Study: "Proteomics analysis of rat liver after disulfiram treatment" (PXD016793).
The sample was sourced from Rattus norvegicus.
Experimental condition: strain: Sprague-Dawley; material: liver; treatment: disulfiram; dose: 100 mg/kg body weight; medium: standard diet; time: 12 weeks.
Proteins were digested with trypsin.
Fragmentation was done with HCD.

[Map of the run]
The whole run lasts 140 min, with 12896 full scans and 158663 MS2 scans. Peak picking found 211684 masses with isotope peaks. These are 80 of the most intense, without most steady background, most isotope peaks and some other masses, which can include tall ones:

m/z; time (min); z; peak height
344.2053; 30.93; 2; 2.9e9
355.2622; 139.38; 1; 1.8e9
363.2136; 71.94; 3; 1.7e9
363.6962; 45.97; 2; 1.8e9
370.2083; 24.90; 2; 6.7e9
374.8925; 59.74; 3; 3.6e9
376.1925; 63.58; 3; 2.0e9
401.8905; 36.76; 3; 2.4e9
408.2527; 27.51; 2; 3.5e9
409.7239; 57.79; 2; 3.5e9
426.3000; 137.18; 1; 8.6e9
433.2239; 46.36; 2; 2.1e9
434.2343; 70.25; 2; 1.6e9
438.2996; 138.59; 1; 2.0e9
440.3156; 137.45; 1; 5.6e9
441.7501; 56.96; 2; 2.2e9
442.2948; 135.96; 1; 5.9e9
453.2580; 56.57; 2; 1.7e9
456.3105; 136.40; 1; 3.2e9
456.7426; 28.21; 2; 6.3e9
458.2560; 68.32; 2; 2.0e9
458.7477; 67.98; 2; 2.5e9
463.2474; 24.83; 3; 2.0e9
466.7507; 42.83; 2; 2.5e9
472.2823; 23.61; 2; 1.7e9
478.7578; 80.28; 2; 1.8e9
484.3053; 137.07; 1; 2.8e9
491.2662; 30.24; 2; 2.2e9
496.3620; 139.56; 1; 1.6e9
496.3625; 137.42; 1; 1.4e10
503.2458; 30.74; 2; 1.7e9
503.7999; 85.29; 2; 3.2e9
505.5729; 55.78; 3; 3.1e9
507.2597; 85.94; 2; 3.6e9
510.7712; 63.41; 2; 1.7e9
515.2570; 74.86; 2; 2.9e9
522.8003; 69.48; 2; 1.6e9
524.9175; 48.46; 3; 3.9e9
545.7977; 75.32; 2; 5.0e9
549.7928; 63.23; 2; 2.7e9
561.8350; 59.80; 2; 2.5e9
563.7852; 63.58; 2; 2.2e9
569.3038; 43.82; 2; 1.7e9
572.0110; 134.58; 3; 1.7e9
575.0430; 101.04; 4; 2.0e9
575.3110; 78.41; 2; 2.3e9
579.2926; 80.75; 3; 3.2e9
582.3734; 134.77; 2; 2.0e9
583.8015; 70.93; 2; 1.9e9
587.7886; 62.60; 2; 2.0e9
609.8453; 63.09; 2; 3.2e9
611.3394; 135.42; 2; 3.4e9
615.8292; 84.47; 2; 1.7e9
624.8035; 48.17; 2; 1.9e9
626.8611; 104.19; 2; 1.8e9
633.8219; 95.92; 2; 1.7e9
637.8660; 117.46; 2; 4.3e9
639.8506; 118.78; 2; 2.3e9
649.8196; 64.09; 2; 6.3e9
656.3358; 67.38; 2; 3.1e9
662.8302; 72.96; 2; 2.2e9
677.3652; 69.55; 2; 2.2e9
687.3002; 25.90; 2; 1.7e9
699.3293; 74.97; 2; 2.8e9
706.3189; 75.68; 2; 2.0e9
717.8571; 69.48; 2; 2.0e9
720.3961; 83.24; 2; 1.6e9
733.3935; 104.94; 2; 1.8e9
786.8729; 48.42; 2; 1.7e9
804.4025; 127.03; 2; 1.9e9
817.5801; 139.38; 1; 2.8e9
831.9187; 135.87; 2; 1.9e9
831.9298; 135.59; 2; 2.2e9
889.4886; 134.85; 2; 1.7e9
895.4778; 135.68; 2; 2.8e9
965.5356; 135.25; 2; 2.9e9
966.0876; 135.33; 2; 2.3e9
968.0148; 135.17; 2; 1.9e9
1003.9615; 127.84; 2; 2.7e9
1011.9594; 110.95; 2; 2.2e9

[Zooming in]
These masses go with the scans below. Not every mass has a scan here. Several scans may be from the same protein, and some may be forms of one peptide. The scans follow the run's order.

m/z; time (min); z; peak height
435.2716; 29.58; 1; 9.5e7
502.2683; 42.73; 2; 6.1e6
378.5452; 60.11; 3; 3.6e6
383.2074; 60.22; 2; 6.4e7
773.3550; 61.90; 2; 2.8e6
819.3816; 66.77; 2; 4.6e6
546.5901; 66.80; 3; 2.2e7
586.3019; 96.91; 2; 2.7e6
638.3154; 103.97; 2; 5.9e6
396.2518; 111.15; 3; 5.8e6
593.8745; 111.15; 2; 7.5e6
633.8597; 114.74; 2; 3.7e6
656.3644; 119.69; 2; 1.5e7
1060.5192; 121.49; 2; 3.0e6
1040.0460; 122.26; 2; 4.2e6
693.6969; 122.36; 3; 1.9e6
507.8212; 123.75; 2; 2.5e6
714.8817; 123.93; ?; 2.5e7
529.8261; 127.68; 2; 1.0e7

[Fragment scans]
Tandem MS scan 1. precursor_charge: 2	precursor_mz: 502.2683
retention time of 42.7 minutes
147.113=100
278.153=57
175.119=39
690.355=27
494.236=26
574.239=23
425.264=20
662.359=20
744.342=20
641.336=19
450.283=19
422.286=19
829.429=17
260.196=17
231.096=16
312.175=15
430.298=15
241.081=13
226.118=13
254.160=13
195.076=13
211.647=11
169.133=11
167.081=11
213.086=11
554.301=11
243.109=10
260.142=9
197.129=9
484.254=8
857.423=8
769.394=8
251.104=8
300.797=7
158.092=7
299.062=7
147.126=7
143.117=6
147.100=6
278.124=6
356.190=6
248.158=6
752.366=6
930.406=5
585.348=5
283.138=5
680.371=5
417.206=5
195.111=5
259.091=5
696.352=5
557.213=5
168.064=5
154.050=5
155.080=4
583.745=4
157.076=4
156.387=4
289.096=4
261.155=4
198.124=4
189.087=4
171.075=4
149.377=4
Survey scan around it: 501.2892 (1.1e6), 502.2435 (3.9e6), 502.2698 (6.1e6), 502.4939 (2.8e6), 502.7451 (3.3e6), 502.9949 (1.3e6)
Peak labels: none made
Candidate sequences: unidentified

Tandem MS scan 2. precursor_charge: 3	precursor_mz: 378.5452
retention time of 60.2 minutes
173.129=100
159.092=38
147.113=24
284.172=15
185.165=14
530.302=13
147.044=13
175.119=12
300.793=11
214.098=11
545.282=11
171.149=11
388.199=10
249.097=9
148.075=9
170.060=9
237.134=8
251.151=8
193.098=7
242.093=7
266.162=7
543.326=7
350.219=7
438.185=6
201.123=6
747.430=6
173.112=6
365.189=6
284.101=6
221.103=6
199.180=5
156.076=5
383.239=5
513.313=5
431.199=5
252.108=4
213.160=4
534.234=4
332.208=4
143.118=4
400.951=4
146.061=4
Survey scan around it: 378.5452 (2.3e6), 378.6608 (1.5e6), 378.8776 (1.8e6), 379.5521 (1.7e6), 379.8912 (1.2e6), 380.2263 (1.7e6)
Peak labels:
- 147.11: y(1)
- 284.17: y(2)
- 383.24: y(3)
- 747.43: y(6)
- 201.12: b(2)
- 266.16: y(2)-H2O
- 173.13: a(2)
- 185.17: internal IV-CO
- 213.16: internal IV
- 237.13: internal VH
- 251.15: internal HI
- 252.11: internal NH
- 350.22: internal HIV
- 438.19: internal WNH
- 159.09: imm. W
Candidate sequences:
- SIWNHIVHK - likely, 75%
- something else - long shot, 25%

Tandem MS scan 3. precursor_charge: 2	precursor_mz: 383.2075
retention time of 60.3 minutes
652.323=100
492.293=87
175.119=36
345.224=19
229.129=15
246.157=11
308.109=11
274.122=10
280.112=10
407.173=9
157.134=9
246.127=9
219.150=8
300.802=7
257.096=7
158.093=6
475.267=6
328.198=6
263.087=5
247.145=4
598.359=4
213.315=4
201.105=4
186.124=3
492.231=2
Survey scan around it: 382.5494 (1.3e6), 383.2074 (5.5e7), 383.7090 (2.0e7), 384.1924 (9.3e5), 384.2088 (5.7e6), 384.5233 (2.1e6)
Peak labels:
- 175.12: y(1)
- 345.22: y(3)
- 492.29: y(4)
- 274.12: b(3)
- 158.09: y(1)-NH3
- 328.20: y(3)-NH3
- 475.27: y(4)-NH3
- 246.13: a(3)
Candidate sequences:
- MAAFGLR - likely, 80%
- something else - long shot, 20%

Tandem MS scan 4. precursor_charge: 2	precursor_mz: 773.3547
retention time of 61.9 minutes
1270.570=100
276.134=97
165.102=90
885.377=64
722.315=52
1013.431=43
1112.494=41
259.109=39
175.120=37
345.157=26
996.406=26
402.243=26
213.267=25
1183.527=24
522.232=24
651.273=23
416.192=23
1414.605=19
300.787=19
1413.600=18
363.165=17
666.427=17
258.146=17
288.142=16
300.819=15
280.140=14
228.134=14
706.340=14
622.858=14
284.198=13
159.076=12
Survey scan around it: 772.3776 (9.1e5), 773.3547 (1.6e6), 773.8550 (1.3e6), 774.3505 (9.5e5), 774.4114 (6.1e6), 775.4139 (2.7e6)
Peak labels:
- 522.23: y(4)
- 651.27: y(5)
- 722.32: y(6)
- 885.38: y(7)
- 1013.43: y(8)
- 1112.49: y(9)
- 1183.53: y(10)
- 1270.57: y(11)
- 276.13: b(2)
- 363.17: b(3)
- 996.41: y(8)-NH3
- 259.11: b(2)-NH3
- 345.16: b(3)-H2O
- 416.19: b(4)-H2O
- 159.08: internal SA
- 228.13: internal VQ
- 258.15: internal SAV
Candidate sequences:
- FQSAVQYAEC[Carbamidomethyl]QSK - near certain, 99%

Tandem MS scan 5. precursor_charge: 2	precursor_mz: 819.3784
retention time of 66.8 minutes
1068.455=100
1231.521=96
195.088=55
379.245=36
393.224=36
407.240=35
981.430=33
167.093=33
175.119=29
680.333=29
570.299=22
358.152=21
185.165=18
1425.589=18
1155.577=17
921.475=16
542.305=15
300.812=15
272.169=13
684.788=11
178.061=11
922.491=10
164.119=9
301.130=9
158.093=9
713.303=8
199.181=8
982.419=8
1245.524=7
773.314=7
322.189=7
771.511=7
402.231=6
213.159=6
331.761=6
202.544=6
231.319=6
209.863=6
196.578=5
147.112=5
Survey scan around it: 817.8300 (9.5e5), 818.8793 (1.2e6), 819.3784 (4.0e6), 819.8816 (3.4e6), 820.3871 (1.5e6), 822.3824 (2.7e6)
Peak labels:
- 175.12: y(1)
- 322.19: y(2)
- 393.22: y(3)
- 680.33: y(6)
- 981.43: y(9)
- 1068.46: y(10)
- 1231.52: y(11)
- 684.79: y(12)(2+)
- 1425.59: y(13)
- 713.30: y(13)(2+)
- 213.16: b(2)
- 407.24: b(4)
- 570.30: b(5)
- 1245.52: b(12)
- 158.09: y(1)-NH3
- 185.17: a(2)
- 379.25: a(4)
- 542.31: a(5)
- 167.09: internal GH-CO
- 195.09: internal GH
- 301.13: internal HY
- 358.15: internal GHY
Candidate sequences:
- VIGHYSGEDATDAFR - near certain, 99%

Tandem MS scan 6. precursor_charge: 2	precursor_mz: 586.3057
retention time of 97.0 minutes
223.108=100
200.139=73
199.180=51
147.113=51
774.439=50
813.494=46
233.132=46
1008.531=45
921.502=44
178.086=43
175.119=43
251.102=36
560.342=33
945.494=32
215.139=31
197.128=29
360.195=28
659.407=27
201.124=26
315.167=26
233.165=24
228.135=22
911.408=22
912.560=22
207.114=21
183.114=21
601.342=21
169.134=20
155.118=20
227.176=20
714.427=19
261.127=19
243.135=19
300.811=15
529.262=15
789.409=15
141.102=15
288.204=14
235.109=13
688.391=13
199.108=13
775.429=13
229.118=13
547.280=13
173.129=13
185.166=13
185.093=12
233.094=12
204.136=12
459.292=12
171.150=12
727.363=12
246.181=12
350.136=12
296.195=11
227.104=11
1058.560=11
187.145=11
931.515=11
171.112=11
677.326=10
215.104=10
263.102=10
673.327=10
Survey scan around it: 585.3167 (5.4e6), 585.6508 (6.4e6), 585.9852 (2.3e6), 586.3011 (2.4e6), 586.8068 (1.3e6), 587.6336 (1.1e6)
Peak labels:
- 147.11: y(1)
- 246.18: y(2)
- 459.29: y(4)
- 560.34: y(5)
- 659.41: y(6)
- 774.44: y(7)
- 921.50: y(8)
- 1008.53: y(9)
- 251.10: b(2)
- 233.09: b(2)-H2O
- 223.11: a(2)
- 315.17: internal VTN
- 350.14: internal SFD
Candidate sequences:
- YSFDVTNVVK - near certain, 99%

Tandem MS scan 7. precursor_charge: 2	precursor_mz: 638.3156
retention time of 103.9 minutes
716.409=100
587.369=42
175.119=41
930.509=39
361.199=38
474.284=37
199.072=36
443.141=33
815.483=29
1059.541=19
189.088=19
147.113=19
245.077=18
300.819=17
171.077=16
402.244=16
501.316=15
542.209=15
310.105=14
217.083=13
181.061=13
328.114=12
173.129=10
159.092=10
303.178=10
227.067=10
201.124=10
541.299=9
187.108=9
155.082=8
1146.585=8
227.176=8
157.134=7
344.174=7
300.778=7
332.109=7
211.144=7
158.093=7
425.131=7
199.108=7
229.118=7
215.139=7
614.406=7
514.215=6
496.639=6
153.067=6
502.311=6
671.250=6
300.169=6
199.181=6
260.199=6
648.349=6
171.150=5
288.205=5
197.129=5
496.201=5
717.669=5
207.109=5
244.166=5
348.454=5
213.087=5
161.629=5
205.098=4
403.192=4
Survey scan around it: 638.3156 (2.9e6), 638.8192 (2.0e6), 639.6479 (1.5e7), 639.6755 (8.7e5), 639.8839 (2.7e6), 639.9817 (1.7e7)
Peak labels:
- 175.12: y(1)
- 361.20: y(2)
- 474.28: y(3)
- 587.37: y(4)
- 716.41: y(5)
- 815.48: y(6)
- 930.51: y(7)
- 1059.54: y(8)
- 1146.59: y(9)
- 217.08: b(2)
- 158.09: y(1)-NH3
- 344.17: y(2)-NH3
- 199.07: b(2)-H2O
- 328.11: b(3)-H2O
- 443.14: b(4)-H2O
- 542.21: b(5)-H2O
- 671.25: b(6)-H2O
- 189.09: a(2)
- 199.18: internal LL-CO
- 201.12: internal VE-CO
- 227.07: internal ED-H2O
- 227.18: internal LL
- 229.12: internal VE
- 245.08: internal ED
- 300.17: internal LW
- 332.11: internal SED
- 159.09: imm. W
Candidate sequences:
- ESEDVELLWR - near certain, 99%

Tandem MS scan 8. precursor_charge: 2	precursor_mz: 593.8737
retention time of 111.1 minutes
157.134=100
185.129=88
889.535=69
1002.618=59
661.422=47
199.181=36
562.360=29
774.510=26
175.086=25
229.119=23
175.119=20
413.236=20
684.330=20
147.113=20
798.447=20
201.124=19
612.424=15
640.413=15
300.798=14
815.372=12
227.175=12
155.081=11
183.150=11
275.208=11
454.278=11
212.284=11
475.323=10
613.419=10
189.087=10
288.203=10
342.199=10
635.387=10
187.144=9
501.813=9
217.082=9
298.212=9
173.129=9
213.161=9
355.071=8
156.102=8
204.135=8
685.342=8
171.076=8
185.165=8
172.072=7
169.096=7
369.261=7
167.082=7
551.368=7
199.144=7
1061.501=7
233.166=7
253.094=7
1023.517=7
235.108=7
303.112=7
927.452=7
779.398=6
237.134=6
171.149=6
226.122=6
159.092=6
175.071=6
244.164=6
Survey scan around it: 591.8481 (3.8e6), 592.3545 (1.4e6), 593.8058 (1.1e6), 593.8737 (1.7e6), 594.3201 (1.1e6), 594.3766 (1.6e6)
Peak labels:
- 147.11: y(1)
- 275.21: y(2)
- 475.32: y(4)
- 562.36: y(5)
- 661.42: y(6)
- 774.51: y(7)
- 889.54: y(8)
- 1002.62: y(9)
- 501.81: y(9)(2+)
- 185.13: b(2)
- 298.21: b(3)
- 413.24: b(4)
- 157.13: a(2)
- 173.13: internal SL-CO
- 175.07: internal SS
- 185.17: internal IV-CO
- 199.18: internal LL-CO
- 201.12: internal SL
- 213.16: internal IV
- 227.18: internal LL
- 229.12: internal LD
Candidate sequences:
- ALLDIVSSLKK - near certain, 99%

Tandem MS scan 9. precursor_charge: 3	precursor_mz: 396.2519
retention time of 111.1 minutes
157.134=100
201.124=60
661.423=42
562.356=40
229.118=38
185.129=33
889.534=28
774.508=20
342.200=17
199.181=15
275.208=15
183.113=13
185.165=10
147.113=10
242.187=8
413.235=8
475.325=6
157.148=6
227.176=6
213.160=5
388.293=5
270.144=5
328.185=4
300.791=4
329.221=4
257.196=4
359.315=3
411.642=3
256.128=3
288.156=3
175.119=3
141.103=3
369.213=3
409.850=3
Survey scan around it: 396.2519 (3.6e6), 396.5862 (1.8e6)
Same neutral mass as scan 8, in a different charge state and at about the same time. Recurring here: scan 8's b(4), y(1), y(2), y(4), y(5), y(6), y(7) and y(8).
Peak labels:
- 147.11: y(1)
- 275.21: y(2)
- 388.29: y(3)
- 475.33: y(4)
- 562.36: y(5)
- 661.42: y(6)
- 774.51: y(7)
- 889.53: y(8)
- 185.13: b(2)
- 413.24: b(4)
- 257.20: y(2)-H2O
- 157.13: a(2)
- 183.11: internal SL-H2O
- 185.17: internal IV-CO
- 199.18: internal LL-CO
- 201.12: internal SL
- 213.16: internal IV
- 227.18: internal LL
- 229.12: internal LD
- 242.19: internal LK
- 270.14: internal SSL-H2O
- 288.16: internal SSL
- 328.19: internal DIV
- 329.22: internal SLK
- 342.20: internal LLD
Candidate sequences:
- ALLDIVSSLKK - near certain, 99%

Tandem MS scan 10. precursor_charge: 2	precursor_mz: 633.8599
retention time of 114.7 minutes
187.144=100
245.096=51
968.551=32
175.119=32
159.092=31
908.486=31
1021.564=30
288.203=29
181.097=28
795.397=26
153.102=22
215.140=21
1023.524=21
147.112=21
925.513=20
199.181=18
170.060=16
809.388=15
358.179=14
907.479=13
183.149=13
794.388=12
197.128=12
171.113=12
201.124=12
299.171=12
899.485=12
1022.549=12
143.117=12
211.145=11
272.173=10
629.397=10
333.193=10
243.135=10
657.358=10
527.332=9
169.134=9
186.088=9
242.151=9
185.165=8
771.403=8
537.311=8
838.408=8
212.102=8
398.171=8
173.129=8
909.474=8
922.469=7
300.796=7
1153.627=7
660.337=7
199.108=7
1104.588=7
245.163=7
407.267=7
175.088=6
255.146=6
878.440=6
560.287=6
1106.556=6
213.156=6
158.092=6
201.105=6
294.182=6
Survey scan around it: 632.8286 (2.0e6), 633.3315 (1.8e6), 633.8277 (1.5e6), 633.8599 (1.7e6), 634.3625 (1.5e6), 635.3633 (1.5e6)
Peak labels:
- 147.11: y(1)
- 407.27: y(3)
- 657.36: y(5)
- 968.55: y(8)
- 1153.63: y(10)
- 171.11: b(2)
- 299.17: b(3)
- 153.10: b(2)-H2O
- 143.12: a(2)
Candidate sequences:
- IGQPTISYFLK - very likely, 90%

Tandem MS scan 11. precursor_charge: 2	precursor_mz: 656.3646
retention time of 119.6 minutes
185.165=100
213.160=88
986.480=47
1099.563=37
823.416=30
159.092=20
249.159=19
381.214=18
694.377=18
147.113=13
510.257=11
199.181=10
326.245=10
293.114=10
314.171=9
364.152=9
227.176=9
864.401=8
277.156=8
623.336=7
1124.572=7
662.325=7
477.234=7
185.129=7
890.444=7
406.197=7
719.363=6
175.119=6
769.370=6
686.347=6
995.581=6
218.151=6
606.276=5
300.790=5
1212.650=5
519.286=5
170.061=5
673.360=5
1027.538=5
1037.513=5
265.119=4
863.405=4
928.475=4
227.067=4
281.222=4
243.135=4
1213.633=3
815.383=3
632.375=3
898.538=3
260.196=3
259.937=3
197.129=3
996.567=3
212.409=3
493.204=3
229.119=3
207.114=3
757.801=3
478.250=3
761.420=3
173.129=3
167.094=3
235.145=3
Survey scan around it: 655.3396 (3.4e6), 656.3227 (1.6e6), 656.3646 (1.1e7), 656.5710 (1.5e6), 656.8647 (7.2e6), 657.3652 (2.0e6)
Peak labels:
- 147.11: y(1)
- 218.15: y(2)
- 381.21: y(3)
- 510.26: y(4)
- 623.34: y(5)
- 694.38: y(6)
- 823.42: y(7)
- 986.48: y(8)
- 1099.56: y(9)
- 1212.65: y(10)
- 213.16: b(2)
- 326.25: b(3)
- 185.17: a(2)
- 185.13: internal AL
- 199.18: internal LL-CO
- 227.18: internal LL
- 243.14: internal LE
- 249.16: internal LY-CO
- 265.12: internal YE-CO
- 277.16: internal LY
- 293.11: internal YE
- 314.17: internal EAL
- 364.15: internal YEA
- 406.20: internal LYE
- 477.23: internal LYEA
Candidate sequences:
- VLLYEALEYAK - near certain, 99%

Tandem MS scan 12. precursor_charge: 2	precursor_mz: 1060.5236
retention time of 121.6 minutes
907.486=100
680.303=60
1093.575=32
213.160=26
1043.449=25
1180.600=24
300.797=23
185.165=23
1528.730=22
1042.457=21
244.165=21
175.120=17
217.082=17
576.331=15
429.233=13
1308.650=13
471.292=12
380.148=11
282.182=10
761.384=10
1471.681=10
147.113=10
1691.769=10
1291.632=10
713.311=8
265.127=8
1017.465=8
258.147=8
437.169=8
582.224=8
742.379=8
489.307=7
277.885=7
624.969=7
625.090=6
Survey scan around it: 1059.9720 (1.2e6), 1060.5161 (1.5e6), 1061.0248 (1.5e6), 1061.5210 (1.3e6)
Peak labels:
- 147.11: y(1)
- 489.31: y(4)
- 576.33: y(5)
- 907.49: y(8)
- 1093.58: y(9)
- 1180.60: y(10)
- 1308.65: y(11)
- 1528.73: y(13)
- 213.16: b(2)
- 429.23: b(4)
- 258.15: y(2)-NH3
- 471.29: y(4)-H2O
- 1291.63: y(11)-NH3
- 282.18: b(3)-H2O
- 185.17: a(2)
- 217.08: internal SE
- 437.17: internal SEYG
Candidate sequences:
- LVSEYGYQSWPSFSTLQK - near certain, 99%

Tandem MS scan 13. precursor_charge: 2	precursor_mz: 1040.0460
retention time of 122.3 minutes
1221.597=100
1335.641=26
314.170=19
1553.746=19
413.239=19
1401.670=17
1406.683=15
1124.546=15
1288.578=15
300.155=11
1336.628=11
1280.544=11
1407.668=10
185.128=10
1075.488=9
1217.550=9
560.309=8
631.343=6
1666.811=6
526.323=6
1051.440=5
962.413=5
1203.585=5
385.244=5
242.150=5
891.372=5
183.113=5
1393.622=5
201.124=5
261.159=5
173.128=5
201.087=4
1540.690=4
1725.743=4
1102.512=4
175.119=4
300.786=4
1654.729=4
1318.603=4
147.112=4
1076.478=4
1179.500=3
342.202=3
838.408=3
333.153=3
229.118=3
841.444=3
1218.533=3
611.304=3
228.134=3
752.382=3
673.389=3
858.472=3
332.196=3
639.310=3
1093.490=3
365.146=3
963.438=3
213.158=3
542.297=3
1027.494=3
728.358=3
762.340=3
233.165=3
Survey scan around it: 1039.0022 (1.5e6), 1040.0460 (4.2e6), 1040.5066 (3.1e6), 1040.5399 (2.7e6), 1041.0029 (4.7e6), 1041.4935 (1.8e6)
Peak labels:
- 147.11: y(1)
- 752.38: y(6)
- 1027.49: y(9)
- 1124.55: y(10)
- 1221.60: y(11)
- 611.30: y(11)(2+)
- 1335.64: y(12)
- 1406.68: y(13)
- 1553.75: y(14)
- 185.13: b(2)
- 314.17: b(3)
- 413.24: b(4)
- 526.32: b(5)
- 673.39: b(6)
- 858.47: b(8)
- 1203.59: y(11)-H2O
- 841.44: b(8)-NH3
- 385.24: a(4)
- 201.09: internal AE
- 201.12: internal EV-CO
- 213.16: internal VL
- 229.12: internal EV
- 233.17: internal LF-CO
- 261.16: internal LF
- 300.16: internal AEV
- 332.20: internal LFA
- 333.15: internal FAN
- 342.20: internal EVL
Candidate sequences:
- IAEVLFANPPSSTYEEALK - very likely, 90%
Probably mixed in: GALLANFLTQGQVC[Carbamidomethyl]C[Carbamidomethyl]NGTR (2+, m/z 1040.51): y(1) 175.12, b(3) 242.15, y(9) 1051.44, y(10) 1179.50, y(11) 1280.54, y(12) 1393.62, y(13) 1540.69

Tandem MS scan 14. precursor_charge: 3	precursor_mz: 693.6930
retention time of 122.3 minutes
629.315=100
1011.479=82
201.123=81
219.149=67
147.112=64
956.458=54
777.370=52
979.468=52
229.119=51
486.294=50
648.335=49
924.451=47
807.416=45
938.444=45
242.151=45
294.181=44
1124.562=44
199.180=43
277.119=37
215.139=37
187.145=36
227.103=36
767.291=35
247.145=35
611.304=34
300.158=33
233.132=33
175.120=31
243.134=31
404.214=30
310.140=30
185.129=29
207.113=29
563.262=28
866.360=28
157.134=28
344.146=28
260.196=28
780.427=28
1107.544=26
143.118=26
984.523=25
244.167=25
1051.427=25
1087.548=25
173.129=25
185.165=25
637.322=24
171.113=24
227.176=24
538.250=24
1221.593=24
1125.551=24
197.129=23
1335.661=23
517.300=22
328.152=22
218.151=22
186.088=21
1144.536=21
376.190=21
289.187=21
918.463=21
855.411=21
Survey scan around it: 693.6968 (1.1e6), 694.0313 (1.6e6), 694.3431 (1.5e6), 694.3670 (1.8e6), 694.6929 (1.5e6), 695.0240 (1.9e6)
The same neutral mass as scan 13, at another charge and at about the same time. The peaks in common include scan 13's b(2), y(1), y(10), y(11), y(11)(2+) and y(12).
Peak labels:
- 147.11: y(1)
- 260.20: y(2)
- 1124.56: y(10)
- 1221.59: y(11)
- 611.30: y(11)(2+)
- 1335.66: y(12)
- 777.37: y(14)(2+)
- 185.13: b(2)
- 157.13: a(2)
Candidate sequences:
- IAEVLFANPPSSTYEEALK - very likely, 90%

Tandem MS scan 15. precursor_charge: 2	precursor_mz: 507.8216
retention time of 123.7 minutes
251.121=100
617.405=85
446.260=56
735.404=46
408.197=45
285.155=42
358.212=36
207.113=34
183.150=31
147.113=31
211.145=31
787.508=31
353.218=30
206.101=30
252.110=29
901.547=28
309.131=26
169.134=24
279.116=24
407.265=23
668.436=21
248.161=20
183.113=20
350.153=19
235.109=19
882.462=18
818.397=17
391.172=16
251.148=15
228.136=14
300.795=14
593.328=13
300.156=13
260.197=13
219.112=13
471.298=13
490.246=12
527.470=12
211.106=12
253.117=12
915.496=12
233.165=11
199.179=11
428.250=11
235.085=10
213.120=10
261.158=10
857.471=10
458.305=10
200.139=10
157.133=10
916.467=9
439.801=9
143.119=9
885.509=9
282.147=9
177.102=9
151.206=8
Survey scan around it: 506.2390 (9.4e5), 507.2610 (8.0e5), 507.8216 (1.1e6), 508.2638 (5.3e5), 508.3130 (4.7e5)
Peak labels:
- 147.11: y(1)
- 260.20: y(2)
- 407.27: y(3)
- 617.41: y(5)
- 787.51: y(7)
- 901.55: y(8)
- 228.14: b(2)
- 285.16: b(3)
- 211.11: b(2)-NH3
- 200.14: a(2)
- 358.21: internal PIF
- 471.30: internal LPIF
Candidate sequences:
- INGLPIFLK - near certain, 99%
Probably mixed in: MFAAFPTTK (2+, m/z 507.26): y(2) 248.16, b(2) 279.12, b(3) 350.15, y(4) 446.26, y(5) 593.33, y(7) 735.40

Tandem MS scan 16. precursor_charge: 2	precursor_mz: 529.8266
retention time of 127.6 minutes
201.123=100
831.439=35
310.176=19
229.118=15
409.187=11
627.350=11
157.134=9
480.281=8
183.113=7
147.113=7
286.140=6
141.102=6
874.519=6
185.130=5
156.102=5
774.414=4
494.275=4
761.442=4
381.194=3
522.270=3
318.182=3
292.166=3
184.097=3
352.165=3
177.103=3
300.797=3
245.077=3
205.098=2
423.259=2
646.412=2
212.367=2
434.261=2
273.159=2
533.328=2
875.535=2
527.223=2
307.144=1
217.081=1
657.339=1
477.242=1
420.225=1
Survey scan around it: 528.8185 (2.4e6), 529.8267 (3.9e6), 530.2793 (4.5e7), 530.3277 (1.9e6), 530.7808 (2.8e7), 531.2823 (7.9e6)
Relative to scan 8, this peptide measures about 128.09 Da lighter. Shared peaks include scan 8's b(2) and y(1). Moved by the same mass: that scan's y(5) to 434.26 (y(4) here), y(6) to 533.33 (y(5) here), y(7) to 646.41 (y(6) here), y(8) to 761.44 (y(7) here), y(9) to 874.52 (y(8) here).
Peak labels:
- 147.11: y(1)
- 434.26: y(4)
- 533.33: y(5)
- 646.41: y(6)
- 761.44: y(7)
- 874.52: y(8)
- 185.13: b(2)
- 157.13: a(2)
Candidate sequences:
- ALLDIVSSLK - very likely, 90%
Probably mixed in: DLGFFGIYK (2+, m/z 530.28): b(2) 229.12, b(3) 286.14, y(2) 310.18, y(3) 423.26, y(4) 480.28, y(5) 627.35, y(6) 774.41, y(7) 831.44

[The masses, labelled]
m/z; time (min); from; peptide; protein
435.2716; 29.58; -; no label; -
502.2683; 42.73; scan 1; no label; -
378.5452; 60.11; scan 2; SIWNHIVHK (uncertain); Fads2, if the peptide is right
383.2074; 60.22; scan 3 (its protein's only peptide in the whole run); MAAFGLR (uncertain); Cwf19l2, if the peptide is right (rests on one peptide)
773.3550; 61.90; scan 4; FQSAVQYAEC[Carbamidomethyl]QSK; Manba
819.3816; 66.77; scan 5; VIGHYSGEDATDAFR; Fads2
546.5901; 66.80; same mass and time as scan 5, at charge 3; VIGHYSGEDATDAFR; Fads2
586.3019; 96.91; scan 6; YSFDVTNVVK; Manba
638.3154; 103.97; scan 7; ESEDVELLWR; Rmdn1
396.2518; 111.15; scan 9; ALLDIVSSLKK; Fads2
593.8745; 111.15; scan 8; ALLDIVSSLKK; Fads2
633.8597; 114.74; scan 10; IGQPTISYFLK; Mrpl11
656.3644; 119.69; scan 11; VLLYEALEYAK; Rmdn1
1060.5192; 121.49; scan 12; LVSEYGYQSWPSFSTLQK; Manba
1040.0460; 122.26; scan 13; IAEVLFANPPSSTYEEALK; Rmdn1
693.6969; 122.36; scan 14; IAEVLFANPPSSTYEEALK; Rmdn1
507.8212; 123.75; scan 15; INGLPIFLK; Manba
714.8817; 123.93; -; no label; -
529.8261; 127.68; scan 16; ALLDIVSSLK; Fads2

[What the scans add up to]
- Scans 4, 6, 12 and 15: 4 peptides of Beta-mannosidase (Manba, Q4FZV0). These scans cover residues 126-135, 144-156, 345-353 and 551-568 of its 881 residues.
- Scans 5, 8, 9 and 16: 3 peptides of Acyl-CoA 6-desaturase (Fads2, Q9Z122). These scans cover residues 59-73 and 422-432 of its 444 residues. Scan 2 may belong here too.
- Scans 7, 11, 13 and 14: 3 peptides of Regulator of microtubule dynamics protein 1 (Rmdn1, Q4G069). These scans cover residues 111-120, 141-151 and 228-246 of its 310 residues.